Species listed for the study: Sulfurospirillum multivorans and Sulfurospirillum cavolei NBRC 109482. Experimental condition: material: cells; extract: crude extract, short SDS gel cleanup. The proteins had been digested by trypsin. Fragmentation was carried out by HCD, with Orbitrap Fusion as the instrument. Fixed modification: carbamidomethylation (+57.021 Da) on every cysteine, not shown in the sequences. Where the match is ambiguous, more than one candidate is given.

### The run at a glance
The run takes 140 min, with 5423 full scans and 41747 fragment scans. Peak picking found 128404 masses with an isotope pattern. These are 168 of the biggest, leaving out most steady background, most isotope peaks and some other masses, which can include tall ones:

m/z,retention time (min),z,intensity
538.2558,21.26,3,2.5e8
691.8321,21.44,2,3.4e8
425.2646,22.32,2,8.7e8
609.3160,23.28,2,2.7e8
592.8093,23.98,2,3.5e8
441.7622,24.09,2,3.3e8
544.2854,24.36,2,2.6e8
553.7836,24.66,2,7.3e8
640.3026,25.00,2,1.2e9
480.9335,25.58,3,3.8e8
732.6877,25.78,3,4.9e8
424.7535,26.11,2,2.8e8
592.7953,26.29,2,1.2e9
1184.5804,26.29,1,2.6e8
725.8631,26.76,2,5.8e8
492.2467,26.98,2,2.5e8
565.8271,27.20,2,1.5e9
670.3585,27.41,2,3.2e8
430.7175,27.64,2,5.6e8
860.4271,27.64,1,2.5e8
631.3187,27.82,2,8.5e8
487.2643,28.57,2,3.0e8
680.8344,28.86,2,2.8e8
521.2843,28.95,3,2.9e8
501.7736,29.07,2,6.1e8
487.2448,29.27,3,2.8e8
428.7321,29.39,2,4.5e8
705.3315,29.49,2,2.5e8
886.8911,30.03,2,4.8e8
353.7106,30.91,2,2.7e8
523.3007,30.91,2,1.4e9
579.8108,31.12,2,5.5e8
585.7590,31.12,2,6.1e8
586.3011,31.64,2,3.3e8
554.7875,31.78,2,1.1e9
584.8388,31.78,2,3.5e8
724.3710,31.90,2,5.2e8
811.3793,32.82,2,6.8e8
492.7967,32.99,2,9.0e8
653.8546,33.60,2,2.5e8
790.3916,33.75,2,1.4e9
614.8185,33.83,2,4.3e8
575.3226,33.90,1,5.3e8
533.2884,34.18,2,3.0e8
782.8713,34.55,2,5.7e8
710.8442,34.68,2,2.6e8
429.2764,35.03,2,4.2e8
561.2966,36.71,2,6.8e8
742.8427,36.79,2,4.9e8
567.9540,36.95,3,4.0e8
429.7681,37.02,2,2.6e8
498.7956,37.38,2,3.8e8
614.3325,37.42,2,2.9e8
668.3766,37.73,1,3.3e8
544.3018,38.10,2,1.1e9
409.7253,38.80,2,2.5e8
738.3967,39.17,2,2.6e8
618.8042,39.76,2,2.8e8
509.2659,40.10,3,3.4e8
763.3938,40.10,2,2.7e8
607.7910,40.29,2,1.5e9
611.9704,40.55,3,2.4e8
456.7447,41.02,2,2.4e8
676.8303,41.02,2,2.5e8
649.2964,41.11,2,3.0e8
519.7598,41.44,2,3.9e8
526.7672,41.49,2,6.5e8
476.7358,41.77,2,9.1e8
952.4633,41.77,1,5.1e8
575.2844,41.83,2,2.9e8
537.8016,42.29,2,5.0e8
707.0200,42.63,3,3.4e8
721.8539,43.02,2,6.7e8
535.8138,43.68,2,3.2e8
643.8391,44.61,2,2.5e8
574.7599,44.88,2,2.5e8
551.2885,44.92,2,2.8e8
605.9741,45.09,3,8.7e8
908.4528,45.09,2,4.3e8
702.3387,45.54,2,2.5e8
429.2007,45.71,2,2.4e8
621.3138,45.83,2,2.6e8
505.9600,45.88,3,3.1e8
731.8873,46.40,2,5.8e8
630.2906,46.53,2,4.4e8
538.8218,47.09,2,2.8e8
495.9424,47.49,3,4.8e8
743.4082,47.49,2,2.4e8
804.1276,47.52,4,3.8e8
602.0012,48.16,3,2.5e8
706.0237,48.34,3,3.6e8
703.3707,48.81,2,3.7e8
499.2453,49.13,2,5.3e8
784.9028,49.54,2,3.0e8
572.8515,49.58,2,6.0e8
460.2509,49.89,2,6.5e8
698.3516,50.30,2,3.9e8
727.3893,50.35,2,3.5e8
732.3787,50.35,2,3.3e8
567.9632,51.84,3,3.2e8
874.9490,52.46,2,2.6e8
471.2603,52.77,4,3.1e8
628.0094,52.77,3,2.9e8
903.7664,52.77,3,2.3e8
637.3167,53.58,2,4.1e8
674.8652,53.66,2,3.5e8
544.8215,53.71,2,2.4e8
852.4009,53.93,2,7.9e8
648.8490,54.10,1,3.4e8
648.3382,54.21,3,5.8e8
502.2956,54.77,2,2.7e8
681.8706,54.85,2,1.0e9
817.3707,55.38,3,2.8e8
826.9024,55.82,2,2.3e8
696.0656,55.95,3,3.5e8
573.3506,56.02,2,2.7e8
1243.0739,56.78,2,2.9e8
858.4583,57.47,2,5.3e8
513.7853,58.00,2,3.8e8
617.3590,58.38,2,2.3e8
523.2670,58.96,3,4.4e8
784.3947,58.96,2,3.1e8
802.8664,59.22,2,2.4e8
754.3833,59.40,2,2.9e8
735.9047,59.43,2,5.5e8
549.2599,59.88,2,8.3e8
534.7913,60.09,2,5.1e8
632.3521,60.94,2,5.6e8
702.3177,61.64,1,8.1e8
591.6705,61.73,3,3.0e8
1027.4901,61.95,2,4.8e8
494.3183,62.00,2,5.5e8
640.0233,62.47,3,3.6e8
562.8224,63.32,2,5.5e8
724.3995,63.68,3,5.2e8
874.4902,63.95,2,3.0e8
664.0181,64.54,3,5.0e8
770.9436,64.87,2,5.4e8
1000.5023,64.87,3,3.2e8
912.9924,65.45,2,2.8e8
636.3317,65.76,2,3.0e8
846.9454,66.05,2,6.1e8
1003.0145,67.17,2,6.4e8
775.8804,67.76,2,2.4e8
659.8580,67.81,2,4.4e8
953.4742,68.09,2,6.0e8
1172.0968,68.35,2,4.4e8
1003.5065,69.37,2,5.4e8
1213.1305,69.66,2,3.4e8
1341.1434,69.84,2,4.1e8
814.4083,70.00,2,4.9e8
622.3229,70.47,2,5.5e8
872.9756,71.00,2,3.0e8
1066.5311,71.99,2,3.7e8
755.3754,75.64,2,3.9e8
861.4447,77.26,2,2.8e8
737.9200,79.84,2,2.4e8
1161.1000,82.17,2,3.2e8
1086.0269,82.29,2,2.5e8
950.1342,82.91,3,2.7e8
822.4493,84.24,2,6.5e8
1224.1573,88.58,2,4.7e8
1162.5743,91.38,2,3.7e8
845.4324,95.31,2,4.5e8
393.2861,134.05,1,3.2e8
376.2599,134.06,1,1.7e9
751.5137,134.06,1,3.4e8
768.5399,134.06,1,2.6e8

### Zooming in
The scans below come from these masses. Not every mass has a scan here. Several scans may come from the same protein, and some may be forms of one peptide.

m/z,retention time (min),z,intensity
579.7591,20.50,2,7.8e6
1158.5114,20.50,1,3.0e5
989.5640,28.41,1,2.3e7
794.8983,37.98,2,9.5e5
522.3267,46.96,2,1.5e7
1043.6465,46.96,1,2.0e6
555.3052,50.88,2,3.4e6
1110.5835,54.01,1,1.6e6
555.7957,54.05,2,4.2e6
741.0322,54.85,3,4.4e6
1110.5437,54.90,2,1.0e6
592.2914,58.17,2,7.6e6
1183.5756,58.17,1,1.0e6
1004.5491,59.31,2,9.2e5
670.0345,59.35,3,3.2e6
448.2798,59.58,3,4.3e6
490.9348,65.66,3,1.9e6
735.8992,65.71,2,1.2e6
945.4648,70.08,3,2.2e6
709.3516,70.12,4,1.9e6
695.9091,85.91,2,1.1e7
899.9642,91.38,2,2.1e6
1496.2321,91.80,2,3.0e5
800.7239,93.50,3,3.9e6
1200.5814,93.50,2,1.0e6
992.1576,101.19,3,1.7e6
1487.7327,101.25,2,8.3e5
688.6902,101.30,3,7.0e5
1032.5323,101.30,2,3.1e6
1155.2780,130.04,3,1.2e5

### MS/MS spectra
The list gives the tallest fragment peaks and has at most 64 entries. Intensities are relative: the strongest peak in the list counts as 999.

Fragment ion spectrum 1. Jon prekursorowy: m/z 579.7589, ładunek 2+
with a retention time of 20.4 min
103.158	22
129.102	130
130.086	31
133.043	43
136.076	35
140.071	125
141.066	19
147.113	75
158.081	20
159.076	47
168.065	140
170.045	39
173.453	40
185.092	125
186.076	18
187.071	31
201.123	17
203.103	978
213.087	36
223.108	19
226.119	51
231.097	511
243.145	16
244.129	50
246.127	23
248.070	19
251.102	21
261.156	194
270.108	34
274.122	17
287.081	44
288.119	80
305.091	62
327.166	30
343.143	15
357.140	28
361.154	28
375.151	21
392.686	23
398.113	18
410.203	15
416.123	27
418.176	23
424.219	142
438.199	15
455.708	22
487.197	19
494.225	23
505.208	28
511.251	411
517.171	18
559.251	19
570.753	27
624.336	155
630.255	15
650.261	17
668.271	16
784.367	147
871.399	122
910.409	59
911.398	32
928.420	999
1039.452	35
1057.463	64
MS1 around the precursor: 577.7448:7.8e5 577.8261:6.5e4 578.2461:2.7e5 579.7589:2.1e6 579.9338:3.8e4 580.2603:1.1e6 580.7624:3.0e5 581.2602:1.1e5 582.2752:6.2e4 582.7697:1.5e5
Matched peaks: y1 (147.113); y2 (261.156); y3 (424.219); y4 (511.251); y5 (624.336); y6 (784.367); y6^2+ (392.686); y7 (871.399); y8 (928.420); y9 (1057.463); b2 (231.097); b3 (288.119); b4 (375.151); y1-H2O (129.102); y1-NH3 (130.086); y2-H2O (243.145); y2-NH3 (244.129); y4-NH3 (494.225); y8-H2O (910.409); y8-NH3 (911.398); y8-H2O^2+ (455.708); y9-H2O (1039.452); b2-H2O (213.087); b3-H2O (270.108); b4-H2O (357.140); b5-H2O (517.171); b6-H2O (630.255); a2 (203.103); precursor-H2O^2+ (570.753); int. EG-CO (159.076); int. EG (187.071); int. IS (201.123); int. SY-CO (223.108); int. CI-CO (246.127); int. SC (248.070); int. SY (251.102); int. CI (274.122); int. GSC-H2O (287.081); int. GSC (305.091); int. SCI-H2O (343.143); int. SCI (361.154); int. GSCI (418.176); imm C(cam) (133.043); imm Y (136.076)
Proposed sequence: TEGSCISYNK
Certainty: firm
Protein: D-alanine--D-alanine ligase (ddl, A0AA86DY36)

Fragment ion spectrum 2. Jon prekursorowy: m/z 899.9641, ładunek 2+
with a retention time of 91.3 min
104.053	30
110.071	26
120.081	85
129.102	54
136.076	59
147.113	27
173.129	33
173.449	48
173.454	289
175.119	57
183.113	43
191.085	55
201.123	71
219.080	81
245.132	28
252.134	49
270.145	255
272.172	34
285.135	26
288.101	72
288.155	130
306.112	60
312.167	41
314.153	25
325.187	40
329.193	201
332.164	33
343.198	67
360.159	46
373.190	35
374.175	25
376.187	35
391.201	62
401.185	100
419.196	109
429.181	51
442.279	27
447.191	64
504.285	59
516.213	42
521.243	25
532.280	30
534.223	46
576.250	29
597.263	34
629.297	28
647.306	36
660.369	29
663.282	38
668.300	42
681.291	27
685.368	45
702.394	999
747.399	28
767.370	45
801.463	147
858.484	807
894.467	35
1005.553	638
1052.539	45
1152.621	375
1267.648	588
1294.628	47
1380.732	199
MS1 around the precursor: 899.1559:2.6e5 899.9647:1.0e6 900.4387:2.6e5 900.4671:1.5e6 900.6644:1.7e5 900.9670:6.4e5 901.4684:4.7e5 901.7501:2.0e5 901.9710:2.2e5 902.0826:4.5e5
Matched peaks: y1 (175.119); y2 (272.172); y3 (329.193); y4 (442.279); y6 (702.394); y7 (801.463); y8 (858.484); y9 (1005.553); y10 (1152.621); y11 (1267.648); y12 (1380.732); b2 (201.123); b3 (288.155); b4 (419.196); b5 (532.280); b6 (647.306); y3-NH3 (312.167); y6-NH3 (685.368); b2-H2O (183.113); b3-H2O (270.145); b4-H2O (401.185); b6-H2O (629.297); a2 (173.129); a4 (391.201); a5 (504.285); int. SM-CO (191.085); int. SM (219.080); int. ML (245.132); int. SSM-H2O (288.101); int. SSM (306.112); int. SML-H2O (314.153); int. SML (332.164); int. MLD (360.159); int. LDF (376.187); int. SMLD (447.191); imm M (104.053); imm F (120.081); imm Y (136.076)
Proposed sequence: LSSMLDFFGVPYIGPR
Certainty: firm
Protein: D-alanine--D-alanine ligase (ddl, A0AA86DY36)

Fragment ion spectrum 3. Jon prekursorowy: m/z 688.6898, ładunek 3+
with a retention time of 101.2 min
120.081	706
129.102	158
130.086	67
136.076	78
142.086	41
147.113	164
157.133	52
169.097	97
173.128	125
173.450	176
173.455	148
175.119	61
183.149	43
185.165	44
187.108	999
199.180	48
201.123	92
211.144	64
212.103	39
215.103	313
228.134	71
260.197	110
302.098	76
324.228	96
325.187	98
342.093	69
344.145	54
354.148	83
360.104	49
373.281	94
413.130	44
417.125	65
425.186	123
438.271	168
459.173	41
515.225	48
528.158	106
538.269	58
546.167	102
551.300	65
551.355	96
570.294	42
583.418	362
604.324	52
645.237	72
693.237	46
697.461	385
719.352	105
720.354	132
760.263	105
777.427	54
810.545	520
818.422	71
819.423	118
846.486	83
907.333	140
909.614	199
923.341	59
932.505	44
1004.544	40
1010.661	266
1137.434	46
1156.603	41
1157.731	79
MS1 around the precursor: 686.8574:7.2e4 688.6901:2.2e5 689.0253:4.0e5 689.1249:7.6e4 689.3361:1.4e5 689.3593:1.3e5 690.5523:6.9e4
Matched peaks: y1 (147.113); y2 (260.197); y3 (373.281); y5 (583.418); y6 (697.461); y7 (810.545); y8 (909.614); y9 (1010.661); y10 (1157.731); b2 (215.103); b3 (344.145); b4 (459.173); b6 (645.237); b7 (760.263); b8 (907.333); y1-H2O (129.102); y1-NH3 (130.086); b10-H2O (1137.434); a2 (187.108); int. TV-CO (173.128); int. PL-CO (183.149); int. TV (201.123); int. PL (211.144); int. NP (212.103); int. LN (228.134); int. DDA (302.098); int. PLI (324.228); int. LNP (325.187); int. EDD-H2O (342.093); int. EDD (360.104); int. DDAD (417.125); int. LNPL (438.271); imm F (120.081)
Proposed sequence: DVEDDADFFTVLNPLIIK
Certainty: firm
Protein: HPt domain-containing protein (SMUL_0558, A0AA86ALR5)

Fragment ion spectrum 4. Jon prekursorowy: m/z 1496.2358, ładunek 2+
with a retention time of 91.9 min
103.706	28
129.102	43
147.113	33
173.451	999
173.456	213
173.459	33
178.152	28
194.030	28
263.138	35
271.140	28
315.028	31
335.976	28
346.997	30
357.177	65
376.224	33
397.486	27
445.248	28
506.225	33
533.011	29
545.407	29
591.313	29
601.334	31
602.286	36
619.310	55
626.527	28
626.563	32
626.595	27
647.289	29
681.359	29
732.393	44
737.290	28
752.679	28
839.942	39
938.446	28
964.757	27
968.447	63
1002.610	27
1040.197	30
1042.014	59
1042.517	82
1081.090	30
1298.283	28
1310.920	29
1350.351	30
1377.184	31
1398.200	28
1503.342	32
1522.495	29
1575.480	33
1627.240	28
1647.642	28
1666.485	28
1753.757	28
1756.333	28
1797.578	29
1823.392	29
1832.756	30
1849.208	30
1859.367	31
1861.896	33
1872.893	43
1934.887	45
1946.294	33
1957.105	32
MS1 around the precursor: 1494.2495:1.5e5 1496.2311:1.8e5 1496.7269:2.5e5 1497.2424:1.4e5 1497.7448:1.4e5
Matched peaks: y1 (147.113); y8 (938.446); y17 (1934.887); b2 (263.138); b3 (376.224); b5 (619.310); b6 (732.393); y1-H2O (129.102); b5-NH3 (602.286); a5 (591.313)
Proposed sequence: VYLNEINPIPGSM[Oxidation]ANYLFDDFDSVIK picked at isotope +1
Certainty: tentative
Other contenders: VYLNEINPIP[Oxidation]GSMANYLFDDFDSVIK picked at isotope +1, speculative
Same sequence; the site is what is uncertain.
Protein: D-alanine--D-alanine ligase (ddl, A0AA86DY36)

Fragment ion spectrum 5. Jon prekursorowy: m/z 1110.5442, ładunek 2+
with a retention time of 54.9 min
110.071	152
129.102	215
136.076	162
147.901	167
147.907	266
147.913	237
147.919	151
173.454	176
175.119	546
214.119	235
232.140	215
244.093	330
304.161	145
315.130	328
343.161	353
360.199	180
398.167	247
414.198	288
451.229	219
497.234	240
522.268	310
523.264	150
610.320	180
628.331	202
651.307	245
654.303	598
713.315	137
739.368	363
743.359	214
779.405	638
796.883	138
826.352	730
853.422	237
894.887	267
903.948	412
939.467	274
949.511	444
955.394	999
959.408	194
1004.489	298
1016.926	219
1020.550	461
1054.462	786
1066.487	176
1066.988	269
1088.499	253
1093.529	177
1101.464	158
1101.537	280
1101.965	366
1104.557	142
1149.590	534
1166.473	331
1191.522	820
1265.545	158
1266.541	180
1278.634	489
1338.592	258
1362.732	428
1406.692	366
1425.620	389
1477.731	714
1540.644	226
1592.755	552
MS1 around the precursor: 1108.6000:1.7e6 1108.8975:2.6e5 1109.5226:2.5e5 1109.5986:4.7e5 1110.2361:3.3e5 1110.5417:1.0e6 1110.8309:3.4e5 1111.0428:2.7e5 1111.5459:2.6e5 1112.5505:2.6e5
Matched peaks: y1 (175.119); y2 (304.161); y3 (451.229); y4 (522.268); y5 (651.307); y6 (779.405); y8 (949.511); y9 (1020.550); y10 (1149.590); y11 (1278.634); y12 (1406.692); y13 (1477.731); y13^2+ (739.368); y14 (1592.755); y14^2+ (796.883); y15^2+ (853.422); y16^2+ (903.948); y17^2+ (939.467); b2 (214.119); b3 (343.161); b4 (414.198); b6 (628.331); b7 (743.359); b5-H2O (497.234); b6-H2O (610.320); b10-NH3 (1054.462); precursor-H2O^2+ (1101.537); int. NE (244.093); int. NEA (315.130)
Proposed sequence: VNEATLDAQEEAGIKEAFER
Certainty: firm
Protein: D-alanine--D-alanine ligase (ddl, A0AA86DY36)

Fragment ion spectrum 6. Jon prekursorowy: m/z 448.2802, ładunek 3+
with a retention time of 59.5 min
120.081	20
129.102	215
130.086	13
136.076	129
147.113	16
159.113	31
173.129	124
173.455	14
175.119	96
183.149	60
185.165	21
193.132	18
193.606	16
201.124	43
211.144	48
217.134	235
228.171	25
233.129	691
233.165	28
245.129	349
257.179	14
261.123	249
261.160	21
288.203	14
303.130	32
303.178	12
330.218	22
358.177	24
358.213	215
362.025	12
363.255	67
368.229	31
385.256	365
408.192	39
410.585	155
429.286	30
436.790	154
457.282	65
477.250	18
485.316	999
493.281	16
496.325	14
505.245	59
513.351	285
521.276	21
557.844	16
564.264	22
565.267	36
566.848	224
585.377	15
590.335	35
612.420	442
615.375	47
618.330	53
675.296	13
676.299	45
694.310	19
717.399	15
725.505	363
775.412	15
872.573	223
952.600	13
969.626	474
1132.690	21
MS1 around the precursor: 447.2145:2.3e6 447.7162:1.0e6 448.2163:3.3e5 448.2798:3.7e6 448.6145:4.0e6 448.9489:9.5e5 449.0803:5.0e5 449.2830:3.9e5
Matched peaks: y1 (175.119); y2 (288.203); y3 (385.256); y3^2+ (193.132); y4 (513.351); y4^2+ (257.179); y5 (612.420); y6 (725.505); y6^2+ (363.255); y7 (872.573); y7^2+ (436.790); y8 (969.626); y8^2+ (485.316); y9 (1132.690); y9^2+ (566.848); y10^2+ (615.375); y10^3+ (410.585); b2 (211.144); b5 (618.330); y3-NH3 (368.229); y4-NH3 (496.325); y8-NH3 (952.600); a2 (183.149); a5 (590.335); int. PF-CO (217.134); int. VK (228.171); int. PY-CO (233.129); int. FI-CO (233.165); int. PF (245.129); int. PY (261.123); int. FI (261.160); int. PYP (358.177); int. PFI (358.213); int. YPF (408.192); int. PFIV (457.282); int. PYPF (505.245); int. YPFI (521.276); int. PFIVK (585.377); int. PYPFIV (717.399); imm F (120.081); imm Y (136.076)
Proposed sequence: IPYPFIVKPLR
Certainty: firm
Protein: D-alanine--D-alanine ligase (ddl, A0AA86DY36)

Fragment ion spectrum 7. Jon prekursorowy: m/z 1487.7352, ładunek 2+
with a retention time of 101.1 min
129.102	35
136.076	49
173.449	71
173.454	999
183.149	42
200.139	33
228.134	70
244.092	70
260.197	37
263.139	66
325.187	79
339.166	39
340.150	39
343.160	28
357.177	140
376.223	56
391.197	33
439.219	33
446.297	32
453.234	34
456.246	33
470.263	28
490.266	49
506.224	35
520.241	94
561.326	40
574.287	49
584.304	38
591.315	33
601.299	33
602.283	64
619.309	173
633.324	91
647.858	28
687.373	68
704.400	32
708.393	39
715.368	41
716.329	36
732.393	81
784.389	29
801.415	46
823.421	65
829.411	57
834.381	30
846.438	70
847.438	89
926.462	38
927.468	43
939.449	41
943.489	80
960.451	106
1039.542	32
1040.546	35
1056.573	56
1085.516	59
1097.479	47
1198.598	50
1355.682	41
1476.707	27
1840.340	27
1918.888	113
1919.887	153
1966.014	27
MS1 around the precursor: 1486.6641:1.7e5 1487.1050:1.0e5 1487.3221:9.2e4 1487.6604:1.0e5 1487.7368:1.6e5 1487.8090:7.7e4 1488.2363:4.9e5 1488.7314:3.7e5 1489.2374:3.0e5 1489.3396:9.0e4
Matched peaks: y2 (260.197); y4 (446.297); y5 (561.326); y6 (708.393); y7 (823.421); y9 (1085.516); y10 (1198.598); y17 (1918.888); b2 (263.139); b3 (376.223); b4 (490.266); b5 (619.309); b6 (732.393); b7 (846.438); b8 (943.489); b9 (1056.573); y1-H2O (129.102); b5-H2O (601.299); b5-NH3 (602.283); b6-NH3 (715.368); b7-NH3 (829.411); b8-NH3 (926.462); b9-NH3 (1039.542); a5 (591.315); a6 (704.400); int. INP (325.187); int. LNE-H2O (339.166); int. LNE (357.177); int. YLN (391.197); int. LNEI (470.263); int. YLNE (520.241); imm Y (136.076); b8-NH3 M+1 (927.468); b9-NH3 M+1 (1040.546); y17 M+1 (1919.887)
Proposed sequence: VYLNEINPIPGSMANYLFDDFDSVIK
Certainty: firm
Protein: D-alanine--D-alanine ligase (ddl, A0AA86DY36)

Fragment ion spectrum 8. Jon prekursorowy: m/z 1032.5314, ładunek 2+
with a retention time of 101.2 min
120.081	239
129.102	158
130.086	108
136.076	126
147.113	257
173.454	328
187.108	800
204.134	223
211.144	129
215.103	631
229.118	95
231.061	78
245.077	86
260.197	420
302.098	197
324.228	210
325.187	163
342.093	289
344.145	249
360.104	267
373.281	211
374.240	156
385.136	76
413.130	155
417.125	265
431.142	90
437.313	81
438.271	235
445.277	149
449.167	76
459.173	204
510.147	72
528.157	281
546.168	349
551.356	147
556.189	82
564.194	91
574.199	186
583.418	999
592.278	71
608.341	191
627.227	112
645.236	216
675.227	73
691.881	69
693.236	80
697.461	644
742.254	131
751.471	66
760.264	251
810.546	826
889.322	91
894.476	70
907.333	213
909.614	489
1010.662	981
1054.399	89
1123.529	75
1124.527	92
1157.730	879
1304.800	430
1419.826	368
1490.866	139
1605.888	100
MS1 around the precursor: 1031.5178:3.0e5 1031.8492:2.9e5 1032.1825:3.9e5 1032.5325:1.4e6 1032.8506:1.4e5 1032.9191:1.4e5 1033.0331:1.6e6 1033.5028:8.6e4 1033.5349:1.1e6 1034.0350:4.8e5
Same neutral mass as scan 3, in a different charge state and at about the same time. Recurring here: scan 3's y2, y3, y5, y6, y7, y8, y9 and y10.
Matched peaks: y1 (147.113); y2 (260.197); y3 (373.281); y5 (583.418); y6 (697.461); y7 (810.546); y8 (909.614); y9 (1010.662); y10 (1157.730); y11 (1304.800); y12 (1419.826); y13 (1490.866); y14 (1605.888); b2 (215.103); b3 (344.145); b4 (459.173); b5 (574.199); b6 (645.236); b7 (760.264); b8 (907.333); b9 (1054.399); y1-H2O (129.102); y1-NH3 (130.086); b5-H2O (556.189); b6-H2O (627.227); b7-H2O (742.254); b8-H2O (889.322); a2 (187.108); int. PL (211.144); int. VE (229.118); int. DD (231.061); int. ED (245.077); int. DDA (302.098); int. PLI (324.228); int. LNP (325.187); int. EDD-H2O (342.093); int. EDD (360.104); int. DDAD (417.125); int. EDDA (431.142); int. PLII (437.313); int. LNPL (438.271); int. DADF (449.167); imm F (120.081)
Proposed sequence: DVEDDADFFTVLNPLIIK
Certainty: firm
Protein: HPt domain-containing protein (SMUL_0558, A0AA86ALR5)

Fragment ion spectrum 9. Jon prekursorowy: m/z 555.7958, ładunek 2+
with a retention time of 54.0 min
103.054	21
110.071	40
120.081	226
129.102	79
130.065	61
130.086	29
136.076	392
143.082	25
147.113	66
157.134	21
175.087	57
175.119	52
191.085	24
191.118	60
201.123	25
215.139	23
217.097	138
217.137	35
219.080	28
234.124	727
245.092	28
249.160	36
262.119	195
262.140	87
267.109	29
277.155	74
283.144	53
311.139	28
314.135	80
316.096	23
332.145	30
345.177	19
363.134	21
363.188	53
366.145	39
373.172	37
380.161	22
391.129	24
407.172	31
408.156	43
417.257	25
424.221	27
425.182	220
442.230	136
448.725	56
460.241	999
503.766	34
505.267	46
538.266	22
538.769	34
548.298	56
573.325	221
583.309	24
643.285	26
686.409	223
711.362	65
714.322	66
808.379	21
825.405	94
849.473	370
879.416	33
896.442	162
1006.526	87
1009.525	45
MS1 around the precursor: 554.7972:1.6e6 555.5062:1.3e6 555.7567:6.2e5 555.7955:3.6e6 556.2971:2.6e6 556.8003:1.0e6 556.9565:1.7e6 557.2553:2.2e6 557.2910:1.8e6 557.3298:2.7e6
Matched peaks: y1 (147.113); y2 (262.140); y3 (363.188); y4 (460.241); y5 (573.325); y6 (686.409); y7 (849.473); b2 (262.119); b3 (425.182); b4 (538.266); y1-H2O (129.102); y1-NH3 (130.086); y3-H2O (345.177); y4-H2O (442.230); b2-NH3 (245.092); b3-H2O (407.172); b3-NH3 (408.156); a2 (234.124); int. YL-CO (249.160); int. YL (277.155); int. FY-CO (283.144); int. FY (311.139); int. PTD (314.135); int. FYL (424.221); imm F (120.081); imm Y (136.076)
Proposed sequence: NFYLIPTDK
Certainty: firm
Protein: D-alanine--D-alanine ligase (ddl, A0AA86DY36)

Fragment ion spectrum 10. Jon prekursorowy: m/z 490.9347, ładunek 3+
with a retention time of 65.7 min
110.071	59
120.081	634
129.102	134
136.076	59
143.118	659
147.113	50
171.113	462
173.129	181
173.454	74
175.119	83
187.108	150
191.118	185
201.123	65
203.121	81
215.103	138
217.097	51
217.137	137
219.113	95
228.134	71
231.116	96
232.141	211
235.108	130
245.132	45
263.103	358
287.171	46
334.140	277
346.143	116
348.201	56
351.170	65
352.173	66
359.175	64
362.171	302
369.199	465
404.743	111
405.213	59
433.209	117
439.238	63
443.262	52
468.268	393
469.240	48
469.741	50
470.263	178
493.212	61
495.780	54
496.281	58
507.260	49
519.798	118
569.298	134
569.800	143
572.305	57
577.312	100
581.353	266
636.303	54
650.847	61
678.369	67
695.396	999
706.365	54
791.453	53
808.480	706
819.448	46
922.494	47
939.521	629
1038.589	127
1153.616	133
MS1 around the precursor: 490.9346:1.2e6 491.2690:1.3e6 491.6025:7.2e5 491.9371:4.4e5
Matched peaks: y1 (175.119); y2 (232.141); y3 (369.199); y4 (468.268); y5 (581.353); y6 (695.396); y6^2+ (348.201); y7 (808.480); y7^2+ (404.743); y8 (939.521); y8^2+ (470.263); y9 (1038.589); y9^2+ (519.798); y10 (1153.616); y10^2+ (577.312); y11^2+ (650.847); b2 (171.113); b4 (433.209); y3-NH3 (352.173); y6-NH3 (678.369); y7-NH3 (791.453); y8-NH3 (922.494); a2 (143.118); a4 (405.213); int. DV-CO (187.108); int. AF-CO (191.118); int. VM-CO (203.121); int. DV (215.103); int. MI-CO (217.137); int. AF (219.113); int. IN (228.134); int. VM (231.116); int. FD-CO (235.108); int. MI (245.132); int. FD (263.103); int. AFD (334.140); int. DVM (346.143); int. MIN (359.175); int. FDV (362.171); int. FDVM (493.212); imm H (110.071); imm F (120.081)
Proposed sequence: VAFDVMINLVHGR
Certainty: firm
Protein: D-alanine--D-alanine ligase (ddl, A0AA86DY36)

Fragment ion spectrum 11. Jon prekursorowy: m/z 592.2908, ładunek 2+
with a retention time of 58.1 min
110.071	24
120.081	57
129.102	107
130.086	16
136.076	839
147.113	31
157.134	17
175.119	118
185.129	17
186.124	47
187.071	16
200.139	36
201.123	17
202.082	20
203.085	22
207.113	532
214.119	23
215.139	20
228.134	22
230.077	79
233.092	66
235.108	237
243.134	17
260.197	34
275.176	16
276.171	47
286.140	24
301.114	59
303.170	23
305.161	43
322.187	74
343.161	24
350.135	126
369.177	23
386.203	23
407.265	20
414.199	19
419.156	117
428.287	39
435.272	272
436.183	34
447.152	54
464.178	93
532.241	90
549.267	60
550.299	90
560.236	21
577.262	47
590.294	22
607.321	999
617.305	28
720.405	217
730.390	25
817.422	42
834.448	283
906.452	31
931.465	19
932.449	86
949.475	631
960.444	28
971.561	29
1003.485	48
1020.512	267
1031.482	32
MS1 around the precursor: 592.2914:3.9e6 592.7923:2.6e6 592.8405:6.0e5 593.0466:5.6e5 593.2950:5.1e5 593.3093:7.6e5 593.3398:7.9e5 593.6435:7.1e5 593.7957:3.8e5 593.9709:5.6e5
Matched peaks: y1 (175.119); y2 (322.187); y3 (435.272); y4 (550.299); y5 (607.321); y6 (720.405); y7 (834.448); y8 (949.475); y9 (1020.512); b2 (235.108); b3 (350.135); b4 (464.178); b5 (577.262); y2-NH3 (305.161); y5-NH3 (590.294); y7-NH3 (817.422); y8-H2O (931.465); y8-NH3 (932.449); y9-NH3 (1003.485); b4-NH3 (447.152); b5-NH3 (560.236); a2 (207.113); a4 (436.183); a5 (549.267); int. AD (187.071); int. NI-CO (200.139); int. DN-CO (202.082); int. NI (228.134); int. DN (230.077); int. IGD (286.140); int. ADN (301.114); int. DNI (343.161); int. ADNI (414.199); imm F (120.081); imm Y (136.076)
Proposed sequence: YADNIGDIFR
Certainty: firm
Protein: HPt domain-containing protein (SMUL_0558, A0AA86ALR5)

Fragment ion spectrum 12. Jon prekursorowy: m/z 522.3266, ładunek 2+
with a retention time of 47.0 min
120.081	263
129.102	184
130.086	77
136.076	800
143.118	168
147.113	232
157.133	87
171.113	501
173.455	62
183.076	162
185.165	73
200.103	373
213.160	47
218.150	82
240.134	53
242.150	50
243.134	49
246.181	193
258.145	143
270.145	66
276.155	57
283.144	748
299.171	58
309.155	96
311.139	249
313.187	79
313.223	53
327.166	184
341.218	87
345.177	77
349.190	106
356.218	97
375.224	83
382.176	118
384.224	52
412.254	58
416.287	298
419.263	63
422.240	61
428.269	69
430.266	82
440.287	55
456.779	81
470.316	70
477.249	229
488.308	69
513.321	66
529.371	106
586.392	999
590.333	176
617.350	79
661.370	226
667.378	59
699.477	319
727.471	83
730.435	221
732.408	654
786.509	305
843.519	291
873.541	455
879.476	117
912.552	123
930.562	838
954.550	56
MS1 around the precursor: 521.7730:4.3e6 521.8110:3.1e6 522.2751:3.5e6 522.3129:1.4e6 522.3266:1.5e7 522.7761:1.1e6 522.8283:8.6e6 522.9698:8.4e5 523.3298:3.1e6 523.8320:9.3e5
Matched peaks: y1 (147.113); y2 (246.181); y4 (416.287); y5 (529.371); y6 (586.392); y7 (699.477); y8 (786.509); y9 (873.541); y10 (930.562); b2 (171.113); b3 (258.145); b4 (345.177); y1-H2O (129.102); y1-NH3 (130.086); y9-H2O^2+ (428.269); y10-H2O (912.552); y10-H2O^2+ (456.779); b3-H2O (240.134); b4-H2O (327.166); b8-H2O (667.378); a2 (143.118); precursor-H2O^2+ (513.321); int. IV-CO (185.165); int. IV (213.160); int. IGIG (341.218)
Proposed sequence: LGSSIGIGIVK
Certainty: firm
Protein: D-alanine--D-alanine ligase (ddl, A0AA86DY36)
Probably co-isolated: AQILEIVEK, 2+, precursor 521.81. Ions: b2 (200.103); y2 (276.155); b3 (313.187); y3 (375.224); y4 (488.308); y5 (617.350); y6 (730.435); y7 (843.519)

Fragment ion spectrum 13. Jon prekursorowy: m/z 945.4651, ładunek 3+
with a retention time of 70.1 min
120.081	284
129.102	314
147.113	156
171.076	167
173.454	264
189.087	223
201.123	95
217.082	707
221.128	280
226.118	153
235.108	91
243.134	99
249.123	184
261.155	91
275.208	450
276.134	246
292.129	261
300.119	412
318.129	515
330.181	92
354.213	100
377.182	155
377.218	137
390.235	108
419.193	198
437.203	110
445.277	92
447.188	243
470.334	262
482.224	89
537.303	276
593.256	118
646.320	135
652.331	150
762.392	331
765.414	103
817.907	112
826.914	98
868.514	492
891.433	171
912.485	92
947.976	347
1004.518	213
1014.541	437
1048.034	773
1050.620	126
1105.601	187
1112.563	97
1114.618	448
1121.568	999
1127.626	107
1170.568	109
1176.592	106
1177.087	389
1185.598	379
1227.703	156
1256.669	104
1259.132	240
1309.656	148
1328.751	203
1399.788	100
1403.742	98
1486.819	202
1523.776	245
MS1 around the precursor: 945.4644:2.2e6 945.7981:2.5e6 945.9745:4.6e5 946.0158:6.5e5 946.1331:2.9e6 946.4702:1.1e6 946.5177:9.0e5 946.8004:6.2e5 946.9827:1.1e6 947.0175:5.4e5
Matched peaks: y1 (147.113); y2 (275.208); y3 (390.235); y4 (537.303); y5 (652.331); y6 (765.414); y7 (912.485); y9 (1170.568); y12 (1523.776); y12^2+ (762.392); y13^2+ (826.914); y14^2+ (891.433); y15^2+ (947.976); y16^2+ (1004.518); y17^2+ (1048.034); y18^2+ (1121.568); y19^2+ (1185.598); y20^2+ (1259.132); y21^2+ (1309.656); b2 (217.082); b3 (318.129); b5 (593.256); y1-H2O (129.102); y13-H2O^2+ (817.907); y18-H2O^2+ (1112.563); y19-H2O^2+ (1176.592); y19-NH3^2+ (1177.087); b3-H2O (300.119); b4-H2O (447.188); a2 (189.087); int. SI (201.123); int. TF-CO (221.128); int. PQ (226.118); int. IE (243.134); int. TF (249.123); int. FQ (276.134); int. PQK (354.213); int. TFQ (377.182); imm F (120.081)
Proposed sequence: TDTFQFSIIEEPQKEEFLDFDKK
Certainty: firm
Protein: D-alanine--D-alanine ligase (ddl, A0AA86DY36)
Probably co-isolated: SFGISATIVM[Oxidation]PEATPLLK, 2+, precursor 946.02. Ions: b2 (235.108); b3 (292.129); y4 (470.334); y8 (868.514); y10 (1114.618); y11 (1227.703); y12 (1328.751); y13 (1399.788); y14 (1486.819)

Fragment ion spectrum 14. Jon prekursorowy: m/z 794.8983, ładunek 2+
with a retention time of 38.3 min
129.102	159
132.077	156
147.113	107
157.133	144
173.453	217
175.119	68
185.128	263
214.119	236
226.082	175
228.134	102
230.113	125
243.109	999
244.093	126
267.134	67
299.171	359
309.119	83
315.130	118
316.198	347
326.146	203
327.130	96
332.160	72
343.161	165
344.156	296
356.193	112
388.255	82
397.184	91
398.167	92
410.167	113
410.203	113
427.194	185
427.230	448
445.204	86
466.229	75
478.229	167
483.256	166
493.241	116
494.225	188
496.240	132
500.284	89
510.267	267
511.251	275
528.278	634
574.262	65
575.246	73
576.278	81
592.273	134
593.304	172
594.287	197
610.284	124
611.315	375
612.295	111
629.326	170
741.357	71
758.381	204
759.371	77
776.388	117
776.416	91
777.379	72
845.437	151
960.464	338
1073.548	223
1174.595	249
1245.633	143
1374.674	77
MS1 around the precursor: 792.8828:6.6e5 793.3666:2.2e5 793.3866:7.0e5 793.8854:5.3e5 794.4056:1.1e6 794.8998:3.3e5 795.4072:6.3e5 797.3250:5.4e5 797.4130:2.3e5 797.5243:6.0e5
Matched peaks: y1 (147.113); y4 (388.255); y8 (845.437); y9 (960.464); y10 (1073.548); y11 (1174.595); y12 (1245.633); y13 (1374.674); b2 (214.119); b3 (343.161); y1-H2O (129.102); int. NEA (315.130)
Proposed sequence: VNEATLDAQEEAGIK picked at isotope +1
Certainty: firm
Protein: D-alanine--D-alanine ligase (ddl, A0AA86DY36)

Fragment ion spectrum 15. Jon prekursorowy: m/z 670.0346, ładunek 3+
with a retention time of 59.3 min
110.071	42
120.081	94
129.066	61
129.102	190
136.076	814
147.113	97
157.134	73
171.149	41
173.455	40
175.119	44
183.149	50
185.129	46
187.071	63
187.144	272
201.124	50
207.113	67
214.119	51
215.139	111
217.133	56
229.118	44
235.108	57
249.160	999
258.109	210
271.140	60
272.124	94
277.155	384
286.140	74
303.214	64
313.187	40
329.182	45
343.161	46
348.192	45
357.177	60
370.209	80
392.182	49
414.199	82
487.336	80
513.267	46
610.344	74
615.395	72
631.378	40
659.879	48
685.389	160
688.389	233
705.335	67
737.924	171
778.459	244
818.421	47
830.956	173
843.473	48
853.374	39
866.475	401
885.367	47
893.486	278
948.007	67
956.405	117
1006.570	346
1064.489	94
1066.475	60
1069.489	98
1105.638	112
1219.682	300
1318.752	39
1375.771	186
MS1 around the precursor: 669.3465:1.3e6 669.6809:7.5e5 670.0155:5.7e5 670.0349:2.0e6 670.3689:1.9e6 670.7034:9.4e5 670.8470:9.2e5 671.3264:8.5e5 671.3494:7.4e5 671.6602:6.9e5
Matched peaks: y1 (147.113); y2 (303.214); y4 (487.336); y5 (615.395); y6 (778.459); y7 (893.486); y8 (1006.570); y9 (1105.638); y10 (1219.682); y10^2+ (610.344); y11 (1318.752); y11^2+ (659.879); y12 (1375.771); y12^2+ (688.389); y13^2+ (737.924); y15^2+ (830.956); y16^2+ (866.475); y17^2+ (948.007); b2 (277.155); b3 (348.192); y1-H2O (129.102); a2 (249.160); int. AG (129.066); int. AL-CO (157.134); int. AL (185.129); int. GE (187.071); int. EV-CO (201.124); int. YA-CO (207.113); int. VN (214.119); int. EV (229.118); int. YA (235.108); int. AGE (258.109); int. GVN (271.140); int. GEV (286.140); int. VNV (313.187); int. GEVG (343.161); int. AGEV (357.177); int. VGVN (370.209); int. LDY (392.182); imm Y (136.076)
Proposed sequence: LYAGEVGVNVLDYQALRK
Certainty: firm
Protein: D-alanine--D-alanine ligase (ddl, A0AA86DY36)

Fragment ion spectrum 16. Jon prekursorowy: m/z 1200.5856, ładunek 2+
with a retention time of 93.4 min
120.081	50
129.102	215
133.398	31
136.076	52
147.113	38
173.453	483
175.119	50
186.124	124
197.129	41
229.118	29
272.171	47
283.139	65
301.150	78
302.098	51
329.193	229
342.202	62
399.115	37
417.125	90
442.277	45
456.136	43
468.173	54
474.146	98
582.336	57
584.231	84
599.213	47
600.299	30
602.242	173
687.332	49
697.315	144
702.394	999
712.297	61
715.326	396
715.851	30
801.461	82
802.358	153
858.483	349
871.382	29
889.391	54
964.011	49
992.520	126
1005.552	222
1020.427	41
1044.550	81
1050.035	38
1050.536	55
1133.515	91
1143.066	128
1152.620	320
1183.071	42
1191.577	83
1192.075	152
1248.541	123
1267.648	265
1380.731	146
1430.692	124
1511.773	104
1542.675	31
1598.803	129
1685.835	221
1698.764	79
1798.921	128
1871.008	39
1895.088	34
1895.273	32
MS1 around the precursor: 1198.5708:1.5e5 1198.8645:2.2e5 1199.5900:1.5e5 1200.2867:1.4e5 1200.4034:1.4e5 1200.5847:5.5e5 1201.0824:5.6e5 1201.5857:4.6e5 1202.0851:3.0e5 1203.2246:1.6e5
Compared with scan 2, the neutral mass is about 601.24 Da heavier. Recurring here: scan 2's y4, y6, y7, y8, y9, y10, y11 and y12. Shifted by that mass: scan 2's b2 to 802.358 (b8 here), b3 to 889.391 (b9 here), b4 to 1020.427 (b10 here), b5 to 1133.515 (b11 here), b6 to 1248.541 (b12 here).
Matched peaks: y1 (175.119); y2 (272.171); y3 (329.193); y4 (442.277); y6 (702.394); y7 (801.461); y8 (858.483); y9 (1005.552); y10 (1152.620); y11 (1267.648); y12 (1380.731); y13 (1511.773); y14 (1598.803); y15 (1685.835); y16 (1798.921); y17^2+ (964.011); y18^2+ (992.520); y19^2+ (1050.035); y21^2+ (1143.066); b3 (302.098); b4 (417.125); b5 (474.146); b6 (602.242); b7 (715.326); b8 (802.358); b9 (889.391); b10 (1020.427); b11 (1133.515); b12 (1248.541); b14 (1542.675); b16 (1698.764); b4-H2O (399.115); b5-H2O (456.136); b6-H2O (584.231); b7-H2O (697.315); b9-H2O (871.382); a7 (687.332); precursor-H2O^2+ (1191.577); precursor-NH3^2+ (1192.075); int. GK (186.124); int. VP (197.129); int. LD (229.118); int. DGK (301.150); imm F (120.081); imm Y (136.076); y19^2+ M+1 (1050.536)
Proposed sequence: DGEDGKLSSMLDFFGVPYIGPR
Certainty: firm
Protein: D-alanine--D-alanine ligase (ddl, A0AA86DY36)

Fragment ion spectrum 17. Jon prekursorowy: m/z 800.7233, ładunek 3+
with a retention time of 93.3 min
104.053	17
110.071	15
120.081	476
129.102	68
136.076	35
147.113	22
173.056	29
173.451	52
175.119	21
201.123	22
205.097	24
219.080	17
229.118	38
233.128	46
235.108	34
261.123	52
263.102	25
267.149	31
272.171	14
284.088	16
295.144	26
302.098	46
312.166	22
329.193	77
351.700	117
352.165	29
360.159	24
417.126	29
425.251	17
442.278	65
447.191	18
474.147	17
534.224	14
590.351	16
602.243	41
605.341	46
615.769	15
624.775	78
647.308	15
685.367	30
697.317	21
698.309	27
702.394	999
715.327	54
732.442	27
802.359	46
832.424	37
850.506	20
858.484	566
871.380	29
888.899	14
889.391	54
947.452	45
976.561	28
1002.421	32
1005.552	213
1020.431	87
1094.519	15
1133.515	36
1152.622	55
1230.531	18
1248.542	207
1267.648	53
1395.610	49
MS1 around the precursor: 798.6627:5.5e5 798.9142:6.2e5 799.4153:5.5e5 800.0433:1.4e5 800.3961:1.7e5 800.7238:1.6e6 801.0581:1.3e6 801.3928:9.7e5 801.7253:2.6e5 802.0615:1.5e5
Same neutral mass as scan 16, at another charge and at about the same time. Recurring here: that scan's y2, y3, y4, y6, y8, y9, y10 and y11.
Matched peaks: y1 (175.119); y2 (272.171); y3 (329.193); y4 (442.278); y5 (605.341); y6 (702.394); y6^2+ (351.700); y8 (858.484); y9 (1005.552); y10 (1152.622); y11 (1267.648); b2 (173.056); b3 (302.098); b4 (417.126); b5 (474.147); b6 (602.243); b7 (715.327); b8 (802.359); b9 (889.391); b10 (1020.431); b11 (1133.515); b12 (1248.542); b12^2+ (624.775); b13 (1395.610); b13^2+ (698.309); y3-NH3 (312.166); y4-NH3 (425.251); y6-NH3 (685.367); b3-H2O (284.088); b7-H2O (697.317); b9-H2O (871.380); b10-H2O (1002.421); b12-H2O (1230.531); b12-H2O^2+ (615.769); int. LS (201.123); int. FG (205.097); int. SM (219.080); int. LD (229.118); int. PY-CO (233.128); int. DF-CO (235.108); int. PY (261.123); int. DF (263.102); int. FF-CO (267.149); int. FF (295.144); int. FFG (352.165); int. MLD (360.159); int. SMLD (447.191); imm M (104.053); imm F (120.081); imm Y (136.076)
Proposed sequence: DGEDGKLSSMLDFFGVPYIGPR
Certainty: firm
Protein: D-alanine--D-alanine ligase (ddl, A0AA86DY36)

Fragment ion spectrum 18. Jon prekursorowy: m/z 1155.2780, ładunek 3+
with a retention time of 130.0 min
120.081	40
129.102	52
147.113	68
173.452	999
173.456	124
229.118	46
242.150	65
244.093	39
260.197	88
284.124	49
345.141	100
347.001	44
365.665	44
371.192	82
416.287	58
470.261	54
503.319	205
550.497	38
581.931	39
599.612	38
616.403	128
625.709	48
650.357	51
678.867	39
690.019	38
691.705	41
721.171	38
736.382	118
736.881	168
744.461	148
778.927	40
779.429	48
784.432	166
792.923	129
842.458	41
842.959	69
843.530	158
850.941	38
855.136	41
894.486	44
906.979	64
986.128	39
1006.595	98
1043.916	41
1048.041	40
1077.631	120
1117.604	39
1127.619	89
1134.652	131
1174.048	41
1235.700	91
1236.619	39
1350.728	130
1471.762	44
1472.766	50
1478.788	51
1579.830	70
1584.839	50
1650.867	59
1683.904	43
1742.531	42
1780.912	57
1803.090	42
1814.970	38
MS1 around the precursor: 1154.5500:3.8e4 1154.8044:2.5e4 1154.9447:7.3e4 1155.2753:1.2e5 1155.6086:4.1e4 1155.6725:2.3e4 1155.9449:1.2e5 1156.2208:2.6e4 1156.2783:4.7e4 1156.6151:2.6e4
Matched peaks: nothing assigned
Proposed sequence: no confident match
Seems to contain ions of: LQEVTGRPFVTAGDLVEATQDTGAYVQISGVLK, 3+, precursor 1154.94. Ions: y1 (147.113); b2 (242.150); y2 (260.197); b3 (371.192); y4 (416.287); b4 (470.261); y5 (503.319); y6 (616.403); y7 (744.461); b7 (784.432); y8 (843.530); y9 (1006.595); y10 (1077.631); b10 (1127.619); y11 (1134.652); y12 (1235.700); y13 (1350.728); b14 (1471.762); y14 (1478.788); y15 (1579.830); b15 (1584.839); y16 (1650.867); b16 (1683.904)

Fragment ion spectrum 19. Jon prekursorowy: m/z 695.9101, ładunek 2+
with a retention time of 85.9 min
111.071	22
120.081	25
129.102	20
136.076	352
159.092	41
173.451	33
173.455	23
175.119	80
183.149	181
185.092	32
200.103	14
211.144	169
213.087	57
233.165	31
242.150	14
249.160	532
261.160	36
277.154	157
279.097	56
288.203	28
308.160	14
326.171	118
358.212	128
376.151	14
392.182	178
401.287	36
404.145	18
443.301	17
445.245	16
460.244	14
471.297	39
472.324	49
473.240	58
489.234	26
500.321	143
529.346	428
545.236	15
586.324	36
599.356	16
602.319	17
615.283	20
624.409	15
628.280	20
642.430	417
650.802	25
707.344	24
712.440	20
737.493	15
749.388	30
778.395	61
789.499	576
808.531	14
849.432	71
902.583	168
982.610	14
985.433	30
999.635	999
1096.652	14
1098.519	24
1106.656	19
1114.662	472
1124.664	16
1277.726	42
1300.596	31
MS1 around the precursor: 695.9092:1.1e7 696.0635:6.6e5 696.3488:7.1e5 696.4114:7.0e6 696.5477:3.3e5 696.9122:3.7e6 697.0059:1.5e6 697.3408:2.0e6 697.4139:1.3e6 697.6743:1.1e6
Matched peaks: y1 (175.119); y2 (288.203); y3 (401.287); y4 (472.324); y5 (529.346); y6 (642.430); y7 (789.499); y8 (902.583); y9 (999.635); y9^2+ (500.321); y10 (1114.662); y11 (1277.726); b2 (277.154); b3 (392.182); b4 (489.234); b5 (602.319); b6 (749.388); y9-NH3 (982.610); y10-H2O (1096.652); a2 (249.160); int. PL-CO (183.149); int. DP-CO (185.092); int. PL (211.144); int. DP (213.087); int. LF-CO (233.165); int. LGA (242.150); int. LF (261.160); int. YD (279.097); int. DPL (326.171); int. PLF (358.212); int. YDP (376.151); int. PLFL (471.297); int. DPLF (473.240); int. PLFLGA (599.356); imm F (120.081); imm Y (136.076)
Proposed sequence: LYDPLFLGALIR
Certainty: firm
Protein: D-alanine--D-alanine ligase (ddl, A0AA86DY36)

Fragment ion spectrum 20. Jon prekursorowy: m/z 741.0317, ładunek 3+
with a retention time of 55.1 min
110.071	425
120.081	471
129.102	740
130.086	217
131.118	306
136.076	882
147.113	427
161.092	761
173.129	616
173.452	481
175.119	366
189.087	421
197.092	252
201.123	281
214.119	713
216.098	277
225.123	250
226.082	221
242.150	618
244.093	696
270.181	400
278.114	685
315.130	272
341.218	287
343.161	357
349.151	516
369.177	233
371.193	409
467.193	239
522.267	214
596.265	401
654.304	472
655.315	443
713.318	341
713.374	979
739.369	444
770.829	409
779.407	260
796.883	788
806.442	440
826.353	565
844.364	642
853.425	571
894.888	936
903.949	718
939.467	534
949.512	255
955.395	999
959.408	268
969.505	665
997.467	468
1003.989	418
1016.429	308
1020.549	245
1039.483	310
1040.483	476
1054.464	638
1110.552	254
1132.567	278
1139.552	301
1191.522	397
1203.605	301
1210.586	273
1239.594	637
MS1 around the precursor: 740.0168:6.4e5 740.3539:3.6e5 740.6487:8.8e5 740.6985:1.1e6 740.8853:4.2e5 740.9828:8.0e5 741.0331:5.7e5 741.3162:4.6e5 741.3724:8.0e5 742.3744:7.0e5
Matched peaks: y1 (175.119); y4 (522.267); y6 (779.407); y8 (949.512); y9 (1020.549); y13^2+ (739.369); y14^2+ (796.883); y15^2+ (853.425); y16^2+ (903.949); y17^2+ (939.467); y18^2+ (1003.989); b2 (214.119); b3 (343.161); y10-NH3 (1132.567); b2-NH3 (197.092); b10-NH3 (1054.464); precursor^2+ (1110.552); int. AGI (242.150); int. NEA (315.130); int. EAGI (371.193); imm F (120.081)
Proposed sequence: VNEATLDAQEEAGIKEAFER picked at isotope +1
Certainty: firm
Protein: D-alanine--D-alanine ligase (ddl, A0AA86DY36)

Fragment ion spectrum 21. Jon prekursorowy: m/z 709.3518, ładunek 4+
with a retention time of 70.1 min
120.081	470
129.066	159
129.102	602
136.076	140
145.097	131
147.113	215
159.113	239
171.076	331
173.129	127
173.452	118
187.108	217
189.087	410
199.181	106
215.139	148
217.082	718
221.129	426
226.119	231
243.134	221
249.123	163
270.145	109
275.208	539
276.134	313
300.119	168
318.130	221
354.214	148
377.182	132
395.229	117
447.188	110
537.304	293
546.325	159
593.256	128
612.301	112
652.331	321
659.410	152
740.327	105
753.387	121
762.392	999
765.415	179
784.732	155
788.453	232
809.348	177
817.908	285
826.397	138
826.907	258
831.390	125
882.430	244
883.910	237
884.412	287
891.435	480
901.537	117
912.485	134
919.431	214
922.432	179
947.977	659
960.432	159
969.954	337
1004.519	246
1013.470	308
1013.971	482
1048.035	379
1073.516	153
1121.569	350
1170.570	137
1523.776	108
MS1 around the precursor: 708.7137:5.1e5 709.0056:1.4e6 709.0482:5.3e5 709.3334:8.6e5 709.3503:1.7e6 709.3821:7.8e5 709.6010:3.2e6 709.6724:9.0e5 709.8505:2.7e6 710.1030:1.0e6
The same neutral mass as scan 13, at another charge and at about the same time. Recurring here: scan 13's y12, y12^2+, y13^2+, y14^2+, y15^2+, y16^2+, y17^2+ and y18^2+.
Matched peaks: y1 (147.113); y2 (275.208); y4 (537.304); y5 (652.331); y6 (765.415); y7 (912.485); y9 (1170.570); y12 (1523.776); y12^2+ (762.392); y13^2+ (826.907); y14^2+ (891.435); y15^2+ (947.977); y16^2+ (1004.519); y17^2+ (1048.035); y18^2+ (1121.569); b2 (217.082); b3 (318.130); b5 (593.256); b6 (740.327); y1-H2O (129.102); y3-NH3^2+ (187.108); y12-H2O^2+ (753.387); y13-H2O^2+ (817.908); y14-H2O^2+ (882.430); b3-H2O (300.119); b4-H2O (447.188); b7-H2O (809.348); b8-H2O (922.432); a2 (189.087); int. IE-CO (215.139); int. TF-CO (221.129); int. PQ (226.119); int. IE (243.134); int. TF (249.123); int. FQ (276.134); int. PQK (354.214); int. TFQ (377.182); int. PQKEE (612.301); imm F (120.081)
Proposed sequence: TDTFQFSIIEEPQKEEFLDFDKK
Certainty: firm
Protein: D-alanine--D-alanine ligase (ddl, A0AA86DY36)
Probably co-isolated: VSTADTDAYKIEASYDFTK, 3+, precursor 709.01. Ions: y3 (395.229); y7 (831.390); y8 (960.432); y9 (1073.516)

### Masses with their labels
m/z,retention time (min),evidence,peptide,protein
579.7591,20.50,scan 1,TEGSCISYNK,ddl
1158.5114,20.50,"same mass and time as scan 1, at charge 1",TEGSCISYNK,ddl
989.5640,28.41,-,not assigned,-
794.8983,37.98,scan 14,VNEATLDAQEEAGIK picked at isotope +1,ddl
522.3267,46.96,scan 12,LGSSIGIGIVK,ddl
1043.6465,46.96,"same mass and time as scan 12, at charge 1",LGSSIGIGIVK,ddl
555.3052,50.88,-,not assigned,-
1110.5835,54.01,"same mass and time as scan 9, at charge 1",NFYLIPTDK,ddl
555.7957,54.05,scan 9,NFYLIPTDK,ddl
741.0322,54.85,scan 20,VNEATLDAQEEAGIKEAFER picked at isotope +1,ddl
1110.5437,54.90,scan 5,VNEATLDAQEEAGIKEAFER,ddl
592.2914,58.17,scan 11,YADNIGDIFR,HPt domain-containing protein (A0AA86ALR5)
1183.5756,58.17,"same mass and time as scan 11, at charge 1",YADNIGDIFR,HPt domain-containing protein (A0AA86ALR5)
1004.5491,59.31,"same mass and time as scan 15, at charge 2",LYAGEVGVNVLDYQALRK,ddl
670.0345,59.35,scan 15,LYAGEVGVNVLDYQALRK,ddl
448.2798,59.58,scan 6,IPYPFIVKPLR,ddl
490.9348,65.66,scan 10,VAFDVMINLVHGR,ddl
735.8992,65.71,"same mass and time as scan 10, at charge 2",VAFDVMINLVHGR,ddl
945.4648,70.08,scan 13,TDTFQFSIIEEPQKEEFLDFDKK,ddl
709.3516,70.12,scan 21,TDTFQFSIIEEPQKEEFLDFDKK,ddl
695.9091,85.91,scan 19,LYDPLFLGALIR,ddl
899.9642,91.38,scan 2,LSSMLDFFGVPYIGPR,ddl
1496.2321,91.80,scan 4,VYLNEINPIPGSM[Oxidation]ANYLFDDFDSVIK picked at isotope +1 (site uncertain),ddl
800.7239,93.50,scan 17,DGEDGKLSSMLDFFGVPYIGPR,ddl
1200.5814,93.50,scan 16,DGEDGKLSSMLDFFGVPYIGPR,ddl
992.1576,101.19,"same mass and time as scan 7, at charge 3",VYLNEINPIPGSMANYLFDDFDSVIK,ddl
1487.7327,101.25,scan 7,VYLNEINPIPGSMANYLFDDFDSVIK,ddl
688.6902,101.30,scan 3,DVEDDADFFTVLNPLIIK,HPt domain-containing protein (A0AA86ALR5)
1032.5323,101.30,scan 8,DVEDDADFFTVLNPLIIK,HPt domain-containing protein (A0AA86ALR5)
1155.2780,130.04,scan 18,not assigned,-

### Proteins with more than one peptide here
- Scans 1, 2, 4, 5, 6, 7, 9, 10, 12, 13, 14, 15, 16, 17, 19, 20 and 21: 13 peptides of D-alanine--D-alanine ligase (ddl, A0AA86DY36). These scans cover residues 42-50, 85-129, 134-151, 159-180, 218-240, 250-281 and 291-316 of its 344 residues.
- Scans 3, 8 and 11: 2 peptides of HPt domain-containing protein (SMUL_0558, A0AA86ALR5). These scans cover residues 43-52 and 111-128 of its 136 residues.